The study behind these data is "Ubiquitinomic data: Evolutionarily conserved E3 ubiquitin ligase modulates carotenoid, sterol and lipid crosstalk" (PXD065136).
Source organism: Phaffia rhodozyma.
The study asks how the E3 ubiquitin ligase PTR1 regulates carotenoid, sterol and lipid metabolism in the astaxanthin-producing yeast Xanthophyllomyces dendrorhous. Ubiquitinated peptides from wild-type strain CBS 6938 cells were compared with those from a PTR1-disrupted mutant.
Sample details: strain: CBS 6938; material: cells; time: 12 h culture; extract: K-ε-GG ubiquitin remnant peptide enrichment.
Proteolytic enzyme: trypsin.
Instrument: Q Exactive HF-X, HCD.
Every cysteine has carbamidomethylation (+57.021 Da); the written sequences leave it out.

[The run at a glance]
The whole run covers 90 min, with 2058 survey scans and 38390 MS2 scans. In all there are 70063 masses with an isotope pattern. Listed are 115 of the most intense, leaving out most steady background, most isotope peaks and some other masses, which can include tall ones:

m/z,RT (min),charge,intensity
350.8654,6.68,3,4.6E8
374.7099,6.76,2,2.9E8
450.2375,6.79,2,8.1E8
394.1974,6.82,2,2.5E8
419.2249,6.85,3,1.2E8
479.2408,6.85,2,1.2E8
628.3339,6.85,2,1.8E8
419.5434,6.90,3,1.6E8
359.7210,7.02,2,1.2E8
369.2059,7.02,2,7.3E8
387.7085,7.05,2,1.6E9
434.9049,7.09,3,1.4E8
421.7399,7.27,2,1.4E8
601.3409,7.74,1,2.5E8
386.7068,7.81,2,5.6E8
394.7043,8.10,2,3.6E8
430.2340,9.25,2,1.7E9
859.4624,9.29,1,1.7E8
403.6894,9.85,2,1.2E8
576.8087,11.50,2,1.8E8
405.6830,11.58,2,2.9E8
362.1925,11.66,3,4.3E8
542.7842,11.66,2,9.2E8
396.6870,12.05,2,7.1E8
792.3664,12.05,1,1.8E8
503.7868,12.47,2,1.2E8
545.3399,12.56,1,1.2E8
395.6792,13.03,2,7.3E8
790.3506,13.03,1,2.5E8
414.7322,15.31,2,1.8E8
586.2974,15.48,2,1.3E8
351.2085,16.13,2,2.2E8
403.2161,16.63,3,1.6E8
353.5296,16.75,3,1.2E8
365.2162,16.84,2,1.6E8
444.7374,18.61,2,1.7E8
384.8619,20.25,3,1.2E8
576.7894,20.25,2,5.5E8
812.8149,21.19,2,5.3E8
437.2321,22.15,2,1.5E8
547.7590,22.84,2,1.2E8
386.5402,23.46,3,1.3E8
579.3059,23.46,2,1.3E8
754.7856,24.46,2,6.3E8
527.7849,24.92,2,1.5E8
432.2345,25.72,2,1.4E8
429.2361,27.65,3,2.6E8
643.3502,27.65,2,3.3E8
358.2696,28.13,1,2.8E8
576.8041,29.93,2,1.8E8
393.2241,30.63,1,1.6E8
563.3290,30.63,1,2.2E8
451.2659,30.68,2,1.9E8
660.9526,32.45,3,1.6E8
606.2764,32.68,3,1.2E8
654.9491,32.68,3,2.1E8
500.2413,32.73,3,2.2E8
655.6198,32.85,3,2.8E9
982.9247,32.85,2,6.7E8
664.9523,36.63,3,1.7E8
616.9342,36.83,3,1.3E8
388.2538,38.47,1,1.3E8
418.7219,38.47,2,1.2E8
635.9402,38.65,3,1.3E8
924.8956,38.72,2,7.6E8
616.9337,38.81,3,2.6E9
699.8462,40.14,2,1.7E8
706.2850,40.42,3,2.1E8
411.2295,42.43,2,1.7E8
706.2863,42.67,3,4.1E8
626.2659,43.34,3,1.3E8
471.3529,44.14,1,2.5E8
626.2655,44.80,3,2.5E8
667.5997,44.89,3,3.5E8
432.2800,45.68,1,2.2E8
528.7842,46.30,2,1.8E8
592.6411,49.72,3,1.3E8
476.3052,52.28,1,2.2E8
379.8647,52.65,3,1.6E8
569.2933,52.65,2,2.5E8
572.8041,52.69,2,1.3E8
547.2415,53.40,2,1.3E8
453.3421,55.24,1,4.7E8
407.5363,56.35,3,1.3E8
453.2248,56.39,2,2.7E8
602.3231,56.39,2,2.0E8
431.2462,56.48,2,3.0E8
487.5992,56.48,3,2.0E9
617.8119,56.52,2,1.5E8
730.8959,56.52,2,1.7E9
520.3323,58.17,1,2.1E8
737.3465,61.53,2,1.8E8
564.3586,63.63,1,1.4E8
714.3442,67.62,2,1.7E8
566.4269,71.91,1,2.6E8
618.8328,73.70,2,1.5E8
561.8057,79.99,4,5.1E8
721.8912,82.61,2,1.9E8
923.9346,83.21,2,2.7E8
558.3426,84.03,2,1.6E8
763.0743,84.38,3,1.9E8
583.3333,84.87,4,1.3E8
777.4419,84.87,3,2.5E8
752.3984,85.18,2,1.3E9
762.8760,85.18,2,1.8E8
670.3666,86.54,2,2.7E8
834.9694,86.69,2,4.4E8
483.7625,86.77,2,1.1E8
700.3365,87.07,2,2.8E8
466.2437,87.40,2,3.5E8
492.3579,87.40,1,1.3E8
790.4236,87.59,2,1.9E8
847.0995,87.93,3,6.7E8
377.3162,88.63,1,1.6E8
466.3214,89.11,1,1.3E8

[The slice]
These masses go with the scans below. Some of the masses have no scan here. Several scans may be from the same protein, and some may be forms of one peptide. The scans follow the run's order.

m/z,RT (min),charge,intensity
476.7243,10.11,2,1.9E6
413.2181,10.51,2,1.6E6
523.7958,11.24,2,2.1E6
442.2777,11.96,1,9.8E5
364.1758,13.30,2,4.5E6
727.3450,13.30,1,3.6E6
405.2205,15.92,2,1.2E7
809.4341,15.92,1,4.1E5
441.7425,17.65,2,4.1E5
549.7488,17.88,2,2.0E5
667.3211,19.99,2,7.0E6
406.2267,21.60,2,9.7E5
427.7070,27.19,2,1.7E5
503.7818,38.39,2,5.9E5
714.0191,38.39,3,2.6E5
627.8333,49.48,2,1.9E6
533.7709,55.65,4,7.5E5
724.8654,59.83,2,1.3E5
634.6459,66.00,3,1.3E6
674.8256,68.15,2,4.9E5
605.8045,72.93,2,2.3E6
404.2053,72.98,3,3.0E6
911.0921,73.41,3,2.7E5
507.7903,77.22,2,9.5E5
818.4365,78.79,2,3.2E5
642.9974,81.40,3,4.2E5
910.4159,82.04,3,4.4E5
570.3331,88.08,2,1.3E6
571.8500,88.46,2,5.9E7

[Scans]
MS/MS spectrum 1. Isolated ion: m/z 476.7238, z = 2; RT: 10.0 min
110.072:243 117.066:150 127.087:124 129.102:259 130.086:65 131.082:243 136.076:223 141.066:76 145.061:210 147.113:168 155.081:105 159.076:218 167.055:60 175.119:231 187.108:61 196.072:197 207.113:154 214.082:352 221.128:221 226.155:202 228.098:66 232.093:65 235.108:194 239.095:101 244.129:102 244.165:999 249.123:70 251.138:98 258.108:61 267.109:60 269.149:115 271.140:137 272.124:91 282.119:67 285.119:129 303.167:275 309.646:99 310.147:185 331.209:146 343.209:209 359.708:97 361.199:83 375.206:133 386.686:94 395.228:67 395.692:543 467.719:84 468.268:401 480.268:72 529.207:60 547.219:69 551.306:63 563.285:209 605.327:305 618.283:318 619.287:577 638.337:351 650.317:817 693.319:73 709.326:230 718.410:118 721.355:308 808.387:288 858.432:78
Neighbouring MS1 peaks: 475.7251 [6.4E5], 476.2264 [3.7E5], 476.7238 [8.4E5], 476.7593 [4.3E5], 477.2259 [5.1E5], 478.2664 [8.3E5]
Assigned peaks: 117.066 is a2; 129.102 is y1-H2O; 130.086 is y1-NH3; 145.061 is b2; 147.113 is y1; 214.082 is b3-H2O; 226.155 is y2-H2O; 232.093 is b3; 244.165 is y2; 285.119 is b4-H2O; 375.206 is y3; 395.692 is y8-H2O²⁺; 467.719 is precursor-H2O²⁺; 563.285 is y5; 650.317 is y6; 721.355 is y7; 808.387 is y8
Peptide: GSSASSTMPK
Estimated confidence: confident
Looks chimeric with: YAIHHGVR (2+, m/z 476.76): 175.119 is y1; 235.108 is b2; 331.209 is y3; 468.268 is y4; 605.327 is y5; 718.410 is y6

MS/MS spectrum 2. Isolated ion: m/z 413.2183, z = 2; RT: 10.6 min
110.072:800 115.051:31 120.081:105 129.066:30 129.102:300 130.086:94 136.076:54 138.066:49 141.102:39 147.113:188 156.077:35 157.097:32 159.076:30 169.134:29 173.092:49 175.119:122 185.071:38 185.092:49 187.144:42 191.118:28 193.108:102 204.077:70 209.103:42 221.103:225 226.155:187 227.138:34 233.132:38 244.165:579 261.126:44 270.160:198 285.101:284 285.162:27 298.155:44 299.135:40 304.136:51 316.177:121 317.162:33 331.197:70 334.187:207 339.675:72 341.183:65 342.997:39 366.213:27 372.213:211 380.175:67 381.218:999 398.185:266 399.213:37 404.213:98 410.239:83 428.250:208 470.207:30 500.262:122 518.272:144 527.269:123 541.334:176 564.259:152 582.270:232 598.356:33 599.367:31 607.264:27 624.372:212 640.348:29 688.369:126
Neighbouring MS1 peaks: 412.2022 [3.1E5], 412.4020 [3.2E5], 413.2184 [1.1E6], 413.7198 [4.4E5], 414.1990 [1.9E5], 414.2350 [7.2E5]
Assigned peaks: 110.072 is imm(H); 129.102 is y1-H2O; 130.086 is y1-NH3; 147.113 is y1; 157.097 is internal PS-CO; 185.092 is internal PS; 221.103 is b2-CH4SO; 226.155 is y2-H2O; 227.138 is y2-NH3; 233.132 is internal M(ox)I-CO; 244.165 is y2; 261.126 is internal M(ox)I; 285.101 is b2; 331.197 is y3; 334.187 is b3-CH4SO; 380.175 is b3-H2O; 381.218 is precursor-CH4SO²⁺; 398.185 is b3; 404.213 is precursor-H2O²⁺; 410.239 is y4-H2O; 428.250 is y4; 518.272 is b5-CH4SO; 541.334 is y5; 564.259 is b5-H2O; 582.270 is b5; 624.372 is y6-CH4SO; 688.369 is y6
Peptide: HM(ox)IPSPK
Estimated confidence: confident

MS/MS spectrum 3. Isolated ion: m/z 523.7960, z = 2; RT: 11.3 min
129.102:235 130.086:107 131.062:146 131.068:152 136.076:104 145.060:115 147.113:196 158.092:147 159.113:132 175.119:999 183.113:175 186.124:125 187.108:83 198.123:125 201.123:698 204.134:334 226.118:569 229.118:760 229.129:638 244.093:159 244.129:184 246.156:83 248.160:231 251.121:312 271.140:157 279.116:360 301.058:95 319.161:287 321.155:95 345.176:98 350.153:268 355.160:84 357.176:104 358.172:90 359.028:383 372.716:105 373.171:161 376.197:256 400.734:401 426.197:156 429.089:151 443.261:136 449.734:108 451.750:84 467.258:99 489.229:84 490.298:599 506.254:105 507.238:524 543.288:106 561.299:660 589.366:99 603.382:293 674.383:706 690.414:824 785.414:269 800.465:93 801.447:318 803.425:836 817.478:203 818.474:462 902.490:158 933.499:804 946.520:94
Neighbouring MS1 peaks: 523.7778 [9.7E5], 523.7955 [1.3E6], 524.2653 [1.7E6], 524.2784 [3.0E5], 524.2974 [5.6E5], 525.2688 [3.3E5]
Assigned peaks: 129.102 is y1-H2O; 130.086 is y1-NH3; 147.113 is y1; 201.123 is a2; 229.118 is b2; 248.160 is y2; 357.176 is b3; 400.734 is y6-H2O²⁺; 426.197 is b4-H2O; 443.261 is internal SIK(gg); 467.258 is y7²⁺; 490.298 is y3; 603.382 is y4; 690.414 is y5; 800.465 is y6-H2O; 801.447 is y6-NH3; 818.474 is y6; 933.499 is y7
Peptide: IDQSIK(gg)TK
Estimated confidence: confident

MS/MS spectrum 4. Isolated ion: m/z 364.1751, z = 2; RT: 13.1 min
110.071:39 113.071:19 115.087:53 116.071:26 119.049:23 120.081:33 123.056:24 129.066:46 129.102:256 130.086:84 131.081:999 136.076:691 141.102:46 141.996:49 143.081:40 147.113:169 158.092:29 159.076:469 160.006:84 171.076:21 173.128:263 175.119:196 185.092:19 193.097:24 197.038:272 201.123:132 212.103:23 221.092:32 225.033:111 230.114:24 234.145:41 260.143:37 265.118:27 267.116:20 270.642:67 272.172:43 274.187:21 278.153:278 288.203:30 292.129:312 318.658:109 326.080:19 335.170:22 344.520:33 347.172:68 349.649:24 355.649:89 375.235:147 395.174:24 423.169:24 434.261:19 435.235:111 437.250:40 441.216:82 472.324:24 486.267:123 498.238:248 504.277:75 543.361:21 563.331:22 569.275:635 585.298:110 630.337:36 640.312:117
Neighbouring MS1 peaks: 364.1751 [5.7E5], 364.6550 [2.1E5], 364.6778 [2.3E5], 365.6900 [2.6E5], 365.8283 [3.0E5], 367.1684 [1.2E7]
Assigned peaks: 115.087 is internal AA-CO; 129.066 is internal AG; 129.102 is y1-H2O; 130.086 is y1-NH3; 131.081 is a2; 136.076 is imm(Y); 143.081 is internal AA; 147.113 is y1; 159.076 is b2; 193.097 is internal GY-CO; 212.103 is b3-H2O; 221.092 is internal GY; 230.114 is b3; 260.143 is y2-H2O; 278.153 is y2; 292.129 is internal AGY; 423.169 is internal AGYM; 441.216 is y3; 498.238 is y4; 569.275 is y5; 640.312 is y6
Peptide: SAAGYMK
Estimated confidence: confident

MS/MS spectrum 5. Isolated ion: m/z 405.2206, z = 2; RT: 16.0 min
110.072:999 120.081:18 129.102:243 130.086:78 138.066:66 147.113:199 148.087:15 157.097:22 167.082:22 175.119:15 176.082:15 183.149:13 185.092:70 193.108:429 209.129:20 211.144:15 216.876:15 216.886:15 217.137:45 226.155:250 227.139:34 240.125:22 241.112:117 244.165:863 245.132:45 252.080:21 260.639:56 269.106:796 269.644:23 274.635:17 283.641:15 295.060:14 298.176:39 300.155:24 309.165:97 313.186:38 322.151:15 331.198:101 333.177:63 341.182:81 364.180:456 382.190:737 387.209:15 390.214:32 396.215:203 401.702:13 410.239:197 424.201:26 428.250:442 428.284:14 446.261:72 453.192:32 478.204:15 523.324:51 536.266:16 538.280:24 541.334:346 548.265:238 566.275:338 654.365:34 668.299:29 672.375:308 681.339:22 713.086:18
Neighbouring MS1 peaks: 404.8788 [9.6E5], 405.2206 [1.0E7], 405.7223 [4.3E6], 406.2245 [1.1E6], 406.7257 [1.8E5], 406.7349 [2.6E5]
Against scan 2, this peptide measures about 16.00 Da lighter. Shared peaks include that scan's y1, y2, y3, y4 and y5. Moved by the same mass: that scan's b2 to 269.106, b3 to 382.190, b5 to 566.275, y6 to 672.375.
Assigned peaks: 110.072 is imm(H); 129.102 is y1-H2O; 130.086 is y1-NH3; 147.113 is y1; 157.097 is internal PS-CO; 167.082 is internal PS-H2O; 183.149 is internal IP-CO; 185.092 is internal PS; 211.144 is internal IP; 217.137 is internal MI-CO; 226.155 is y2-H2O; 227.139 is y2-NH3; 240.125 is b4²⁺; 241.112 is a2; 244.165 is y2; 245.132 is internal MI; 269.106 is b2; 274.635 is b5-H2O²⁺; 283.641 is b5²⁺; 298.176 is internal IPS; 313.186 is y3-H2O; 331.198 is y3; 364.180 is b3-H2O; 382.190 is b3; 396.215 is precursor-H2O²⁺; 410.239 is y4-H2O; 428.250 is y4; 523.324 is y5-H2O; 538.280 is a5; 541.334 is y5; 548.265 is b5-H2O; 566.275 is b5; 654.365 is y6-H2O; 672.375 is y6
Peptide: HMIPSPK
Estimated confidence: confident

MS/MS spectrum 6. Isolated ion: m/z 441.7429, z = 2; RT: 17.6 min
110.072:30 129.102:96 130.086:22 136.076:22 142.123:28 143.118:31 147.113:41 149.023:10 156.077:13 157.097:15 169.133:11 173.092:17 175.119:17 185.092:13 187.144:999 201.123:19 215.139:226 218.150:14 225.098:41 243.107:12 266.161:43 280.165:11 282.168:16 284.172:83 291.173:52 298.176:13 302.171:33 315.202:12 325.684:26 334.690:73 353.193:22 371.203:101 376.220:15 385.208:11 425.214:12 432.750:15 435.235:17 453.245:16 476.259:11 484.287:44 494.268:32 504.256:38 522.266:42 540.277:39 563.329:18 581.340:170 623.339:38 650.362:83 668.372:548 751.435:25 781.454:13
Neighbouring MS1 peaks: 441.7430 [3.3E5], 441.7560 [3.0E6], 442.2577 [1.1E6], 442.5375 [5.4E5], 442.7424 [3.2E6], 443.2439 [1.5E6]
Assigned peaks: 129.102 is y1-H2O; 130.086 is y1-NH3; 136.076 is imm(Y); 147.113 is y1; 201.123 is y2-NH3; 218.150 is y2; 376.220 is y6²⁺; 623.339 is y5; 751.435 is y6
Peptide: MKEYLAK
Estimated confidence: probable
Looks chimeric with: TISPLSHK (2+, m/z 441.76): 215.139 is b2; 284.172 is y2; 302.171 is b3; 371.203 is y3; 484.287 is y4; 581.340 is y5; 668.372 is y6; 781.454 is y7

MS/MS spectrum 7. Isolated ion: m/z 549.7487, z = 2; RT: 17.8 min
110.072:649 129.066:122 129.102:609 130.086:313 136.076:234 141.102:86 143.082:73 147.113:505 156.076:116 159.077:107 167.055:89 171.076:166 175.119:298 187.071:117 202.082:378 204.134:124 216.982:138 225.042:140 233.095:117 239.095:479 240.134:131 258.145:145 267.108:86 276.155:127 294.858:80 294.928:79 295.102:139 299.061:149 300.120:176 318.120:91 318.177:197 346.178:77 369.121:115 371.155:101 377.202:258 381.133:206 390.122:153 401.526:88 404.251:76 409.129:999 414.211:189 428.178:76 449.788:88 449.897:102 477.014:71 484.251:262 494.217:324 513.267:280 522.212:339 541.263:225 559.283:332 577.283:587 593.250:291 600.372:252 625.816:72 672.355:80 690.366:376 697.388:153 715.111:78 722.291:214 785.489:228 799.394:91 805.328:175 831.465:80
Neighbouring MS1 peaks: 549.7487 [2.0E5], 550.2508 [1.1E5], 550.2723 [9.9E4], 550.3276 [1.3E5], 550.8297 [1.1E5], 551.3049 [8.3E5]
Assigned peaks: 110.072 is imm(H); 129.102 is y1-H2O; 130.086 is y1-NH3; 147.113 is y1; 258.145 is y2-H2O; 276.155 is y2; 377.202 is y3; 381.133 is a3; 409.129 is b3; 414.211 is y7²⁺; 494.217 is a4; 522.212 is b4; 577.283 is y5; 593.250 is b5; 672.355 is y6-H2O; 690.366 is y6; 722.291 is b6; 805.328 is b7-H2O
Peptide: (pyro)-QCHIAETEK
Estimated confidence: confident

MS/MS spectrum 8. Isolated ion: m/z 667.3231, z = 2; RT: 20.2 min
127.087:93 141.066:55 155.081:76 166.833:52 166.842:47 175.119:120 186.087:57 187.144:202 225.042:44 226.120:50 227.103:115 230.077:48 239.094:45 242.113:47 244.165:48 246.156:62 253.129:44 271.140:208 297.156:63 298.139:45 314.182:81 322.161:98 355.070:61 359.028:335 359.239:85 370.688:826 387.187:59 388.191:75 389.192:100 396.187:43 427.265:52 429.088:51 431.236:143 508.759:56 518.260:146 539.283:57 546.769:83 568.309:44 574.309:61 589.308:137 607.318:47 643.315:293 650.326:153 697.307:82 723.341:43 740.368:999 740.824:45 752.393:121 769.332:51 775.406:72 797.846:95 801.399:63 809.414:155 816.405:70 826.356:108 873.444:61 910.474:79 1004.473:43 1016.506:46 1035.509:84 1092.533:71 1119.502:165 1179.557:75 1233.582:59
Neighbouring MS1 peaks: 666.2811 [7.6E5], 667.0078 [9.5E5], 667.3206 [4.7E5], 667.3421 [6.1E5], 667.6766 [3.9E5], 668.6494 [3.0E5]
Assigned peaks: 175.119 is y1; 187.144 is a2; 589.308 is y6; 775.406 is y8; 1004.473 is y10; 1119.502 is y11
Peptide: TIDNDSVAGQGTR
Estimated confidence: probable

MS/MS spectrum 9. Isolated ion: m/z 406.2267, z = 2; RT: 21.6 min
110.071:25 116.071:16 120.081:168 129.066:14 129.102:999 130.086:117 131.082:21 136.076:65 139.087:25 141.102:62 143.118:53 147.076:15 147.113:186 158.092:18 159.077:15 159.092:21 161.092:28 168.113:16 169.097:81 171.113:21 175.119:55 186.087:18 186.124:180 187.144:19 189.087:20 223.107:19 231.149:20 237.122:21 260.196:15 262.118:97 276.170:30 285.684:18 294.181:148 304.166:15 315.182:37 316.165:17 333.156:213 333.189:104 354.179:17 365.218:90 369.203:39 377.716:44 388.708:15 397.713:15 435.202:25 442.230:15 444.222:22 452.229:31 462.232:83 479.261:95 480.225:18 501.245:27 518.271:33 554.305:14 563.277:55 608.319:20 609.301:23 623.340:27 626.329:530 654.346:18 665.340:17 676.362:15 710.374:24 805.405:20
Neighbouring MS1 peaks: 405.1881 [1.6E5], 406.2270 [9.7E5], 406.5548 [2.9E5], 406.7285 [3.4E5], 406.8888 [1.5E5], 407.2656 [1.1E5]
Assigned peaks: 120.081 is imm(F); 129.102 is y1-H2O; 130.086 is y1-NH3; 147.113 is y1; 158.092 is internal NA-CO; 168.113 is b2-H2O; 169.097 is b2-NH3; 186.087 is internal NA; 186.124 is b2; 262.118 is internal FN; 276.170 is y2-H2O; 294.181 is y2; 315.182 is b3-H2O; 316.165 is b3-NH3; 333.156 is internal FNA; 333.189 is b3; 365.218 is y3; 369.203 is y6-NH3²⁺; 377.716 is y6²⁺; 397.713 is precursor-NH3²⁺; 462.232 is y4-NH3; 479.261 is y4; 480.225 is internal FNAF; 501.245 is b5-NH3; 518.271 is b5; 609.301 is y5-NH3; 626.329 is y5; 665.340 is b6
Peptide: GKFNAFK
Estimated confidence: confident

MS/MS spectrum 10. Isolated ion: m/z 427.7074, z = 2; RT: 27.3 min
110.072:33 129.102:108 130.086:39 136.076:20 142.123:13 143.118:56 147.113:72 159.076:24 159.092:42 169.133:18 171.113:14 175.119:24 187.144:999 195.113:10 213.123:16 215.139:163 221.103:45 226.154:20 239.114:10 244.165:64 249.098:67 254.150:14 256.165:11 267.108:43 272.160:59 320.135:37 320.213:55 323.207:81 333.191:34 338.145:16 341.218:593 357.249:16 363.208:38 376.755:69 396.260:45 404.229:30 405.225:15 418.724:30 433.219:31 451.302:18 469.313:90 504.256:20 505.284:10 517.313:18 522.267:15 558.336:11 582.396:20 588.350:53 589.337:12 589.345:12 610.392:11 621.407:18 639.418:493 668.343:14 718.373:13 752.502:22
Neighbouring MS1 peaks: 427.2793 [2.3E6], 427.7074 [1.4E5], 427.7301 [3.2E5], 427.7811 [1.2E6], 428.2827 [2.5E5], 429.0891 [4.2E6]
Assigned peaks: 129.102 is y1-H2O; 130.086 is y1-NH3; 136.076 is imm(Y); 147.113 is y1; 159.076 is a2; 505.284 is y4; 668.343 is y5
Peptide: DAYVQMK
Estimated confidence: probable
Looks chimeric with: TLGIKPPK (2+, m/z 427.28): 215.139 is b2; 244.165 is y2; 272.160 is b3; 341.218 is y3; 469.313 is y4; 582.396 is y5; 610.392 is b6; 639.418 is y6; 752.502 is y7

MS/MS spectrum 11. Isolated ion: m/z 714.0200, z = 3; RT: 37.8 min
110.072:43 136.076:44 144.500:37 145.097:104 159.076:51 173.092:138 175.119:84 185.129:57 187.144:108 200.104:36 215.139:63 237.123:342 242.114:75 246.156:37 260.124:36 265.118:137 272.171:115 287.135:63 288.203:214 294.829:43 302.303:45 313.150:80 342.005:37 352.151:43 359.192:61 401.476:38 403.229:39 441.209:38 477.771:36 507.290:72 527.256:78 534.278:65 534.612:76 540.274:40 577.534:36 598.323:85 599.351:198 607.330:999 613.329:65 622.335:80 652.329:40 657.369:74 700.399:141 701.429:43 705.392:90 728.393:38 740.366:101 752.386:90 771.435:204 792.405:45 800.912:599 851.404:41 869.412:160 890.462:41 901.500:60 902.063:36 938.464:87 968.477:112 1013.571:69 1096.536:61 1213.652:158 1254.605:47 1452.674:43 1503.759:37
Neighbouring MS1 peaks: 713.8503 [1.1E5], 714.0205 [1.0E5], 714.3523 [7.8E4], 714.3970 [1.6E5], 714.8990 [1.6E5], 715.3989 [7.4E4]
Assigned peaks: 110.072 is imm(H); 136.076 is imm(Y); 175.119 is y1; 237.123 is a2; 246.156 is y2; 265.118 is b2; 352.151 is b3; 607.330 is y5-H2O; 752.386 is y13²⁺; 792.405 is y14-NH3²⁺; 800.912 is y14²⁺; 890.462 is y7; 938.464 is y17²⁺; 1503.759 is y13
Peptide: TYSSTPPTSTQVHQELHAR
Estimated confidence: probable

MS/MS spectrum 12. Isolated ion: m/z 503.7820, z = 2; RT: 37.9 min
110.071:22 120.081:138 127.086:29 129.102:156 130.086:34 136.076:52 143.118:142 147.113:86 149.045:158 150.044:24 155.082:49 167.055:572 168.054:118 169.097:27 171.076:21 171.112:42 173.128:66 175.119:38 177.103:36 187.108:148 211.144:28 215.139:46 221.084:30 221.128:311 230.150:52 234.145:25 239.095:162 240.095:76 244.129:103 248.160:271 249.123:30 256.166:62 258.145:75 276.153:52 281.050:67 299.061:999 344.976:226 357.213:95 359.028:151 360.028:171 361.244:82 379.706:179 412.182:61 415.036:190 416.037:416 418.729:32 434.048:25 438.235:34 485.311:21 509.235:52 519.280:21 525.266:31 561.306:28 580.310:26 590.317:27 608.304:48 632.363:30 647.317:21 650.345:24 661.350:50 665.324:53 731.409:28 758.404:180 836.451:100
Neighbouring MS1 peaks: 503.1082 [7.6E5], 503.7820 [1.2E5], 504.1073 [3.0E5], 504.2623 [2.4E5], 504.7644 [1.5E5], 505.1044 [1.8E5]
Assigned peaks: 120.081 is imm(F); 129.102 is y1-H2O; 130.086 is y1-NH3; 143.118 is a2; 147.113 is y1; 171.112 is b2; 258.145 is y2-H2O; 276.153 is y2; 418.729 is y7²⁺; 519.280 is y4; 632.363 is y5; 731.409 is b7; 836.451 is y7
Peptide: GLGFIKDEK
Estimated confidence: probable

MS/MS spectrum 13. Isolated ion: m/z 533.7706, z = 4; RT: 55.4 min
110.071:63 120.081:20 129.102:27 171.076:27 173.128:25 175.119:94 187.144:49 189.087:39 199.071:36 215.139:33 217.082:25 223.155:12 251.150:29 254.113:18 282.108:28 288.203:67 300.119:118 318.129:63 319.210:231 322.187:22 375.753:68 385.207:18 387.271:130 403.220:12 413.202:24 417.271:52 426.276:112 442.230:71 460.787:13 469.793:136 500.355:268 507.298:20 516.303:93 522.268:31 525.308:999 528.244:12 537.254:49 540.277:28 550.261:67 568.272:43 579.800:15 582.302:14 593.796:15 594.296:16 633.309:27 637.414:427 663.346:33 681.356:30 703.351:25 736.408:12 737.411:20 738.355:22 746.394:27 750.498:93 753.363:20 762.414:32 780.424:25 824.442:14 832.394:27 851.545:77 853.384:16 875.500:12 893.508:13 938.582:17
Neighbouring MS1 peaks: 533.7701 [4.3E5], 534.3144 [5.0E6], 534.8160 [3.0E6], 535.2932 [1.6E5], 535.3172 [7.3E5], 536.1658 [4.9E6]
Assigned peaks: 110.071 is imm(H); 120.081 is imm(F); 129.102 is y1-H2O; 528.244 is b9-H2O²⁺; 537.254 is b9²⁺; 593.796 is b10²⁺; 594.296 is b10²⁺ isotope; 703.351 is y6; 753.363 is b6-H2O; 832.394 is y7
Peptide: TKEFHQTSNILESFNHAK via the M+1 peak
Estimated confidence: possible

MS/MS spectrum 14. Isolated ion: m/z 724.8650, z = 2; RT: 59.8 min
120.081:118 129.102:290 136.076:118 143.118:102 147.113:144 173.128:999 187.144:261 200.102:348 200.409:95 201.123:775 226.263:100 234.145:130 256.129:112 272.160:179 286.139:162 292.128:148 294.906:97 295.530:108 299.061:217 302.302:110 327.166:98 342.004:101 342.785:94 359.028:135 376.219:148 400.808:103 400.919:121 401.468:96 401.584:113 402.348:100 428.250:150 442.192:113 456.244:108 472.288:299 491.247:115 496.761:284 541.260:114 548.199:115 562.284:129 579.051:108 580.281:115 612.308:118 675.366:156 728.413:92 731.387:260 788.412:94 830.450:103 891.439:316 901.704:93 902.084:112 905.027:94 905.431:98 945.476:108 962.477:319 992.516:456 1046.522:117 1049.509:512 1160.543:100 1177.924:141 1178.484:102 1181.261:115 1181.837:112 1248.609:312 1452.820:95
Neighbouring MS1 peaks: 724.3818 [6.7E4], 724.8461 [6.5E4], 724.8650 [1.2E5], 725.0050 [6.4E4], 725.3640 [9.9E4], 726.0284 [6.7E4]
Assigned peaks: 129.102 is y1-H2O; 147.113 is y1; 173.128 is a2; 200.102 is internal AQ; 201.123 is b2; 234.145 is y2; 272.160 is b3; 376.219 is y4; 491.247 is y5; 541.260 is b6-NH3; 562.284 is y6; 580.281 is y12-H2O²⁺; 675.366 is y7; 891.439 is y9; 962.477 is y10; 1049.509 is y11; 1160.543 is y12-NH3; 1248.609 is y13
Peptide: TVAQSASELADAASK
Estimated confidence: confident

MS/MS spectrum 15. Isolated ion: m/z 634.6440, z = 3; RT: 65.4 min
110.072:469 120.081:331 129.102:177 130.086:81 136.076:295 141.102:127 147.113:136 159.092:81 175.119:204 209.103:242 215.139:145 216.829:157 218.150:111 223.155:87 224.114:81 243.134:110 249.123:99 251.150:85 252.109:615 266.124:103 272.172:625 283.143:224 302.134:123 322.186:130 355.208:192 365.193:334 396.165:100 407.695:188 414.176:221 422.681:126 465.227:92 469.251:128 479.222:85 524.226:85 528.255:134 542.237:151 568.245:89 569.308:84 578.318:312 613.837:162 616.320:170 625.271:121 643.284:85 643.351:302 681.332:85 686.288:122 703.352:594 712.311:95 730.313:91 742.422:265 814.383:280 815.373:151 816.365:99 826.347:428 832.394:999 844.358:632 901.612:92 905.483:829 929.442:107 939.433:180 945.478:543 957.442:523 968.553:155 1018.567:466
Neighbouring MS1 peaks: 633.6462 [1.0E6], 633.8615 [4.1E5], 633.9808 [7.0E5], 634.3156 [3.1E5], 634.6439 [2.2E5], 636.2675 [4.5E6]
Assigned peaks: 110.072 is imm(H); 120.081 is imm(F); 129.102 is y1-H2O; 130.086 is y1-NH3; 147.113 is y1; 209.103 is internal HA; 215.139 is internal LE-CO; 218.150 is y2; 224.114 is internal NH-CO; 243.134 is internal LE; 249.123 is a2; 252.109 is internal NH; 266.124 is internal HQ; 355.208 is y3; 396.165 is b3-H2O; 407.695 is y7-H2O²⁺; 414.176 is b3; 422.681 is b7²⁺; 469.251 is y4; 479.222 is b8²⁺; 524.226 is b4-H2O; 542.237 is b4; 616.320 is y5; 625.271 is b5-H2O; 643.284 is b5; 703.352 is y6; 712.311 is b6-H2O; 730.313 is b6; 814.383 is y7-H2O; 815.373 is y7-NH3; 816.365 is a7; 826.347 is b7-H2O; 832.394 is y7; 844.358 is b7; 929.442 is a8; 939.433 is b8-H2O; 945.478 is y8; 957.442 is b8
Peptide: EFHQTSNILESFNHAK
Estimated confidence: confident

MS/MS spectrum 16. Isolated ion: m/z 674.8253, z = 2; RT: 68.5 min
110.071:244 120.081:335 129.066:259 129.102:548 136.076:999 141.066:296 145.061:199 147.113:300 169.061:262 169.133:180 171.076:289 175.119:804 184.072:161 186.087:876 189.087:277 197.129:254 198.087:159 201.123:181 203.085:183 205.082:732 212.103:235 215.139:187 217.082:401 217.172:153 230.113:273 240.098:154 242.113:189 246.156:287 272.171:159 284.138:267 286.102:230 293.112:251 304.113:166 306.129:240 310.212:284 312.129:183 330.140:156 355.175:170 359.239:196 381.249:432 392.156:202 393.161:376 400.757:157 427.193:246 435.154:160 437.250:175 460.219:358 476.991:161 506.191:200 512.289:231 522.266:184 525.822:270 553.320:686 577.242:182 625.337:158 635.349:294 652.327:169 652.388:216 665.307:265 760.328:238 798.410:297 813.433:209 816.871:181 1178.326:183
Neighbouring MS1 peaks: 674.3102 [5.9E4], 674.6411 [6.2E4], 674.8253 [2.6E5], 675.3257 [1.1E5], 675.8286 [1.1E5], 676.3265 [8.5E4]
Assigned peaks: 169.061 is b2-NH3; 186.087 is b2; 205.082 is y2; 306.129 is y3; 393.161 is y4; 427.193 is b5-H2O; 506.191 is y5-H2O
Peptide: GQTSAPVLAMSTDA
Estimated confidence: probable

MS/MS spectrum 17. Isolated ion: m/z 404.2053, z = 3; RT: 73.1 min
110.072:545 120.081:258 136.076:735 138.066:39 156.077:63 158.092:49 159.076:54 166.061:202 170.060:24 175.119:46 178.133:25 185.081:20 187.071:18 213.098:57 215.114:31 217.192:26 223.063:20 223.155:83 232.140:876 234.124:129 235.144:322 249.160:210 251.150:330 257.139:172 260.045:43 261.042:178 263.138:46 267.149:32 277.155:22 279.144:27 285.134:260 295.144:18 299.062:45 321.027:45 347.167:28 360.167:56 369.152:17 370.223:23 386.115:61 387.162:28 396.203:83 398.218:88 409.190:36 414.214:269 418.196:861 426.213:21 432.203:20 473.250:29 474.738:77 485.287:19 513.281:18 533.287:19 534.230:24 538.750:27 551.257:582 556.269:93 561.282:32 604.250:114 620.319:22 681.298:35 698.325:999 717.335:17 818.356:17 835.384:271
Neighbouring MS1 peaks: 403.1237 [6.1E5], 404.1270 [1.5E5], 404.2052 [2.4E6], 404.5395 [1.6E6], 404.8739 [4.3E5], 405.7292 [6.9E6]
Assigned peaks: 110.072 is imm(H); 120.081 is imm(F); 136.076 is imm(Y); 158.092 is y1-NH3; 175.119 is y1; 215.114 is y2-NH3; 223.155 is internal IH-CO; 232.140 is y2; 235.144 is a2; 249.160 is internal YI-CO; 251.150 is internal IH; 257.139 is internal HF-CO; 263.138 is b2; 267.149 is internal FF-CO; 277.155 is internal YI; 285.134 is internal HF; 295.144 is internal FF; 347.167 is y3; 387.162 is y4-NH3; 398.218 is internal IHF; 409.190 is y7-H2O²⁺; 414.214 is internal YIH; 418.196 is y7²⁺; 432.203 is internal HFF; 474.738 is y8²⁺; 485.287 is a4; 513.281 is b4; 534.230 is y5-NH3; 551.257 is y5; 556.269 is y9²⁺; 561.282 is internal YIHF; 681.298 is y6-NH3; 698.325 is y6; 818.356 is y7-NH3; 835.384 is y7
Peptide: VYIHFFGDGR
Estimated confidence: confident

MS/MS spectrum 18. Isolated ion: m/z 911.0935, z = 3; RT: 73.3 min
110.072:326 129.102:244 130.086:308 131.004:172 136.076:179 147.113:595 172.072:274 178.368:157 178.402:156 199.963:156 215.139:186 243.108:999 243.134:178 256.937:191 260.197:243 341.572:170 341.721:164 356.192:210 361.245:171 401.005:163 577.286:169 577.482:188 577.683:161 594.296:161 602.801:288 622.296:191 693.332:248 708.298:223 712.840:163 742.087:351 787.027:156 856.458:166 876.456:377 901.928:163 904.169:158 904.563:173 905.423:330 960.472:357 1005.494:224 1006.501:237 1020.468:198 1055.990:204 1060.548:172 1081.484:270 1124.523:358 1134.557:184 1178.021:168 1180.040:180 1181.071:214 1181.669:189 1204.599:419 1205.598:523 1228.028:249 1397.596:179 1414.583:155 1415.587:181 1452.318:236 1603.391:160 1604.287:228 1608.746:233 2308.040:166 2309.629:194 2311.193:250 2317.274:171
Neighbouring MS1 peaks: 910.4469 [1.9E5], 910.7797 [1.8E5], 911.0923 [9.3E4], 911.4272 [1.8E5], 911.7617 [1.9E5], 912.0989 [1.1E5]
Assigned peaks: 110.072 is imm(H); 129.102 is y1-H2O; 130.086 is y1-NH3; 136.076 is imm(Y); 147.113 is y1; 172.072 is b2; 215.139 is internal TI; 243.108 is b3; 243.134 is internal IE; 260.197 is y2; 356.192 is b4; 361.245 is y3; 594.296 is a6; 602.801 is y10²⁺; 622.296 is b6; 693.332 is b7; 876.456 is y7; 905.423 is precursor-NH3³⁺; 1005.494 is y8; 1006.501 is y8 isotope; 1081.484 is b11; 1204.599 is y10; 1205.598 is y10 isotope; 1228.028 is b23-NH3²⁺; 1414.583 is b14; 1415.587 is b14 isotope
Peptide: GNAIEHADTTAMDSIAQEHNYTTIK
Estimated confidence: confident

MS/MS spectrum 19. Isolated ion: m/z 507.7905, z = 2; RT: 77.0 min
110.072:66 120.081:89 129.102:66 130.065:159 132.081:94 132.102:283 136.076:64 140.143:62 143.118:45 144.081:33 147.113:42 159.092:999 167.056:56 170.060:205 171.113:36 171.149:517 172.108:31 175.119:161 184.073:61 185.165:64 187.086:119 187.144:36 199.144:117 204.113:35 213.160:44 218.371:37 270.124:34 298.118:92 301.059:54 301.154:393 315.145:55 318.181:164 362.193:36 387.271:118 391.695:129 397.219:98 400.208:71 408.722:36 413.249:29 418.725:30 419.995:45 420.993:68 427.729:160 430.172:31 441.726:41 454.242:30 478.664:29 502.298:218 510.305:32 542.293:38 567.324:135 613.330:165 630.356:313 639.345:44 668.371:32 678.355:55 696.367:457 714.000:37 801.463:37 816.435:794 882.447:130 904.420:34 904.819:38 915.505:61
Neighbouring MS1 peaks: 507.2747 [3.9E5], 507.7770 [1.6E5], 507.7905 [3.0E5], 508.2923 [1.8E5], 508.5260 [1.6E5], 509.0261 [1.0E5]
Assigned peaks: 159.092 is imm(W); 171.149 is a2; 175.119 is y1; 185.165 is internal IV-CO; 199.144 is b2; 213.160 is internal IV; 315.145 is internal WQ; 387.271 is y3; 400.208 is y6-NH3²⁺; 408.722 is y6²⁺; 430.172 is internal WQD; 502.298 is y4; 613.330 is y5-NH3; 630.356 is y5; 816.435 is y6; 915.505 is y7
Peptide: VVWQDIVR
Estimated confidence: confident

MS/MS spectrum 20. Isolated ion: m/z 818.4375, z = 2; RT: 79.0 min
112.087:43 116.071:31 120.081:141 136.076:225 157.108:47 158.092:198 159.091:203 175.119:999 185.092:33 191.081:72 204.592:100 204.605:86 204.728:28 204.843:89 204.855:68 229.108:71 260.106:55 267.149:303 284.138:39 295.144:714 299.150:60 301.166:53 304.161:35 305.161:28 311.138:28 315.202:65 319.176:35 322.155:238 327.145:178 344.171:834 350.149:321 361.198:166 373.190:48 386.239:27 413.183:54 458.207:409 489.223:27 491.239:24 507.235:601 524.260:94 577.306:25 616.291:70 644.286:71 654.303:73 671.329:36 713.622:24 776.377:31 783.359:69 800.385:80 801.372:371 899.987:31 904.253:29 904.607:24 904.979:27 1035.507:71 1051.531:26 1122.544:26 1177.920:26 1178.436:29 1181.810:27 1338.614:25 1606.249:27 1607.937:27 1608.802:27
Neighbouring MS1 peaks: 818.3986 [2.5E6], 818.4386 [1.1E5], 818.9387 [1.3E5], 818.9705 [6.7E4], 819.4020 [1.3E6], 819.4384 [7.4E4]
Assigned peaks: -
Peptide: unknown

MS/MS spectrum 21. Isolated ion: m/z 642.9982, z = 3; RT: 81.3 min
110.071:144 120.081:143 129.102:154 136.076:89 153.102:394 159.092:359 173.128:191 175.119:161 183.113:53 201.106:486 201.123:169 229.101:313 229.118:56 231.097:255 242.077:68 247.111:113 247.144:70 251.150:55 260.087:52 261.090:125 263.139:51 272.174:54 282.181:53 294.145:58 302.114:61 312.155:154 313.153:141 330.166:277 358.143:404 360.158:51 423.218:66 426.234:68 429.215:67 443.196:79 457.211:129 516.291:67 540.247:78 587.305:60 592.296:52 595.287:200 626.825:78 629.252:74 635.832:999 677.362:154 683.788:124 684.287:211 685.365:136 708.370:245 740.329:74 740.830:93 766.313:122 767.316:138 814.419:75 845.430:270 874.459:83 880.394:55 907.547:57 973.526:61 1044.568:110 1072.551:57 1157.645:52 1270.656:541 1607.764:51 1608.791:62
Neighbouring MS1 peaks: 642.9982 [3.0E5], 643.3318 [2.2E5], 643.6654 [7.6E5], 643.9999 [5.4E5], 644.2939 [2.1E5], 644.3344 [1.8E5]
Assigned peaks: 110.071 is imm(H); 173.128 is internal VT-CO; 175.119 is y1; 183.113 is internal VT-H2O; 201.106 is a2; 201.123 is internal VT; 229.101 is b2; 229.118 is internal EV; 251.150 is internal LH; 261.090 is internal ME; 312.155 is internal EVT-H2O; 313.153 is internal PTN; 330.166 is internal EVT; 358.143 is b3; 360.158 is internal MEV; 423.218 is y7²⁺; 426.234 is internal PTNL; 429.215 is a4; 457.211 is b4; 540.247 is b5-H2O; 587.305 is y10²⁺; 595.287 is y5; 626.825 is y11-H2O²⁺; 635.832 is y11²⁺; 685.365 is y12²⁺; 708.370 is y6; 845.430 is y7; 1072.551 is y9; 1270.656 is y11
Peptide: PMEVTVPTNLHITTMSR
Estimated confidence: confident

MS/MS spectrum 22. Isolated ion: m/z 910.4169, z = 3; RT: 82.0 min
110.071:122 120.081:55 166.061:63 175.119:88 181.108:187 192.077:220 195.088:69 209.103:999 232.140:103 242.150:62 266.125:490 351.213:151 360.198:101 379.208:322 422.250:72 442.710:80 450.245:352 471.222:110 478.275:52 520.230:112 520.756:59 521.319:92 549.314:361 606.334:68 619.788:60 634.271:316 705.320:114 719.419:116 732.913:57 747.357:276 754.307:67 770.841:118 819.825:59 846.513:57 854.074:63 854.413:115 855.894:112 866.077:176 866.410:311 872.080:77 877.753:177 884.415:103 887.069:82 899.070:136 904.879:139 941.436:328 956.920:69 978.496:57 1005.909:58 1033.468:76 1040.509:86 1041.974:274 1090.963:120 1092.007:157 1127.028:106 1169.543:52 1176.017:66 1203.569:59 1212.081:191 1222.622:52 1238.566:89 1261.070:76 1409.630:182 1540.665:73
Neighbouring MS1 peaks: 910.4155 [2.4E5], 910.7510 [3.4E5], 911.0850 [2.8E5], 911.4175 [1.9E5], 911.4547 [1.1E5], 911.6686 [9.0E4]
Assigned peaks: 110.071 is imm(H); 175.119 is y1; 181.108 is a2; 195.088 is internal HG; 209.103 is b2; 232.140 is y2; 242.150 is internal GLA; 266.125 is b3; 351.213 is a4; 360.198 is y4; 379.208 is b4; 422.250 is a5; 442.710 is y8²⁺; 450.245 is b5; 471.222 is y9²⁺; 520.230 is y5; 520.756 is y10²⁺; 521.319 is a6; 549.314 is b6; 606.334 is b7; 619.788 is y12-H3PO4²⁺; 634.271 is y6; 705.320 is y14-H3PO4²⁺; 719.419 is b8; 747.357 is y7; 754.307 is y14²⁺; 770.841 is y15-H3PO4²⁺; 819.825 is y15²⁺; 855.894 is y17-H3PO4²⁺; 877.753 is precursor-H3PO4³⁺; 884.415 is y8; 904.879 is y17²⁺; 941.436 is y9; 956.920 is y19-H3PO4²⁺; 978.496 is b11; 1005.909 is y19²⁺; 1040.509 is y10; 1041.974 is y21-H3PO4²⁺; 1090.963 is y21²⁺; 1127.028 is y23-H3PO4²⁺; 1169.543 is y11; 1176.017 is y23²⁺; 1212.081 is y25-H3PO4²⁺; 1222.622 is b13; 1238.566 is y12-H3PO4; 1261.070 is y25²⁺; 1409.630 is y14-H3PO4; 1540.665 is y15-H3PO4
Peptide: AHGLAVGLSDGLMGNS(ph)EVGHLNCGAGR
Estimated confidence: confident

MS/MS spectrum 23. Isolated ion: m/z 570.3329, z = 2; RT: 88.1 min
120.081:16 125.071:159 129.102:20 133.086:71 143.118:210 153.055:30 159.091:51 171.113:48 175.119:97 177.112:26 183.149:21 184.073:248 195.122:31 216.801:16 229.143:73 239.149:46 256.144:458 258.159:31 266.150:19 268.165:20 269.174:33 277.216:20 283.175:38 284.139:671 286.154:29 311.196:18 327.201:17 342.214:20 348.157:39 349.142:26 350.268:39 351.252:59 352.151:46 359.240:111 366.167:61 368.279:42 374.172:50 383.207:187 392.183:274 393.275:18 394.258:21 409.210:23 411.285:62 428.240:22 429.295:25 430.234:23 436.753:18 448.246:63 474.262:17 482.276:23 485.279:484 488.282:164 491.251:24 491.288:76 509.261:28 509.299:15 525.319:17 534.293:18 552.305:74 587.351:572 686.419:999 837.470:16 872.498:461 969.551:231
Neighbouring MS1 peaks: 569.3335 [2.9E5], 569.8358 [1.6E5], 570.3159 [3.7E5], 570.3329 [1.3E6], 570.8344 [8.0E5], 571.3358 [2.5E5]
Assigned peaks: 143.118 is a2; 159.091 is imm(W); 171.113 is b2; 175.119 is y1; 256.144 is internal PW-CO; 258.159 is internal WV-CO; 268.165 is b3; 284.139 is internal PW; 286.154 is internal WV; 342.214 is y3-NH3; 359.240 is y3; 383.207 is internal PWV; 428.240 is y7-NH3²⁺; 436.753 is y7²⁺; 482.276 is internal PWVV; 485.279 is y8²⁺; 488.282 is y4; 587.351 is y5; 686.419 is y6; 872.498 is y7; 969.551 is y8
Peptide: GLPWVVEALR
Estimated confidence: confident

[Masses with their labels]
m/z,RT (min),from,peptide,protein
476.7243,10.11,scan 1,GSSASSTMPK,FOG: RRM domain (A0A0F7SUX4)
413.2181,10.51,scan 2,HM(ox)IPSPK,"2,3-bisphosphoglycerate-independent phosphoglycerate mutase (A0A0F7SGI1)"
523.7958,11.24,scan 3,IDQSIK(gg)TK,"2,3-bisphosphoglycerate-independent phosphoglycerate mutase (A0A0F7SGI1)"
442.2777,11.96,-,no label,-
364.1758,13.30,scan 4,SAAGYMK,"2,3-bisphosphoglycerate-independent phosphoglycerate mutase (A0A0F7SGI1)"
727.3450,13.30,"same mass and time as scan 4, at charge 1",SAAGYMK,"2,3-bisphosphoglycerate-independent phosphoglycerate mutase (A0A0F7SGI1)"
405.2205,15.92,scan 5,HMIPSPK,"2,3-bisphosphoglycerate-independent phosphoglycerate mutase (A0A0F7SGI1)"
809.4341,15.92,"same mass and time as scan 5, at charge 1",HMIPSPK,"2,3-bisphosphoglycerate-independent phosphoglycerate mutase (A0A0F7SGI1)"
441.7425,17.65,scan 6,MKEYLAK,FOG: RRM domain (A0A0F7SUX4)
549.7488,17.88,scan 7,(pyro)-QCHIAETEK,"2,3-bisphosphoglycerate-independent phosphoglycerate mutase (A0A0F7SGI1)"
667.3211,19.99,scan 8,TIDNDSVAGQGTR,FOG: RRM domain (A0A0F7SUX4)
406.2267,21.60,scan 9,GKFNAFK,FOG: RRM domain (A0A0F7SUX4)
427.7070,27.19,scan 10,DAYVQMK,FOG: RRM domain (A0A0F7SUX4)
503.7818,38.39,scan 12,GLGFIKDEK,"2,3-bisphosphoglycerate-independent phosphoglycerate mutase (A0A0F7SGI1)"
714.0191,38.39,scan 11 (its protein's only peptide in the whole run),TYSSTPPTSTQVHQELHAR,"Protein tyrosine phosphatase, contains fn3 domain (A0A0F7SL12) (rests on one peptide)"
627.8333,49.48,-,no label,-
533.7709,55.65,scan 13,TKEFHQTSNILESFNHAK via the M+1 peak (uncertain),"2,3-bisphosphoglycerate-independent phosphoglycerate mutase (A0A0F7SGI1), if the peptide is right"
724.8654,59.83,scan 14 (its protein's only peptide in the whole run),TVAQSASELADAASK,Uncharacterized protein (A0A0F7SSE5) (rests on one peptide)
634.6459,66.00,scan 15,EFHQTSNILESFNHAK,"2,3-bisphosphoglycerate-independent phosphoglycerate mutase (A0A0F7SGI1)"
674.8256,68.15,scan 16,GQTSAPVLAMSTDA,FOG: RRM domain (A0A0F7SUX4)
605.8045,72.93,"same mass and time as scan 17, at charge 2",VYIHFFGDGR,"2,3-bisphosphoglycerate-independent phosphoglycerate mutase (A0A0F7SGI1)"
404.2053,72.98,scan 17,VYIHFFGDGR,"2,3-bisphosphoglycerate-independent phosphoglycerate mutase (A0A0F7SGI1)"
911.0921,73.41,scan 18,GNAIEHADTTAMDSIAQEHNYTTIK,"2,3-bisphosphoglycerate-independent phosphoglycerate mutase (A0A0F7SGI1)"
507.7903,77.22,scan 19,VVWQDIVR,"2,3-bisphosphoglycerate-independent phosphoglycerate mutase (A0A0F7SGI1)"
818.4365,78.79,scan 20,no label,-
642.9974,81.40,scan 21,PMEVTVPTNLHITTMSR,"2,3-bisphosphoglycerate-independent phosphoglycerate mutase (A0A0F7SGI1)"
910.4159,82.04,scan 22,AHGLAVGLSDGLMGNS(ph)EVGHLNCGAGR,"2,3-bisphosphoglycerate-independent phosphoglycerate mutase (A0A0F7SGI1)"
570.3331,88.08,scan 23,GLPWVVEALR,FOG: RRM domain (A0A0F7SUX4)
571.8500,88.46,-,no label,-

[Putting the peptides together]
- Scans 1, 6, 8, 9, 10, 16 and 23: 7 peptides of FOG: RRM domain (A0A0F7SUX4, Phaffia rhodozyma). These scans cover residues 86-102, 210-216, 230-246 and 470-496 of its 496 residues.
- Scans 2, 3, 4, 5, 7, 12, 15, 17, 18, 19, 21 and 22: 11 peptides of 2,3-bisphosphoglycerate-independent phosphoglycerate mutase (A0A0F7SGI1, Phaffia rhodozyma). These scans cover residues 26-109, 148-157, 163-169, 278-294, 325-333, 355-361 and 476-484 of its 525 residues. Scan 13 may belong here too.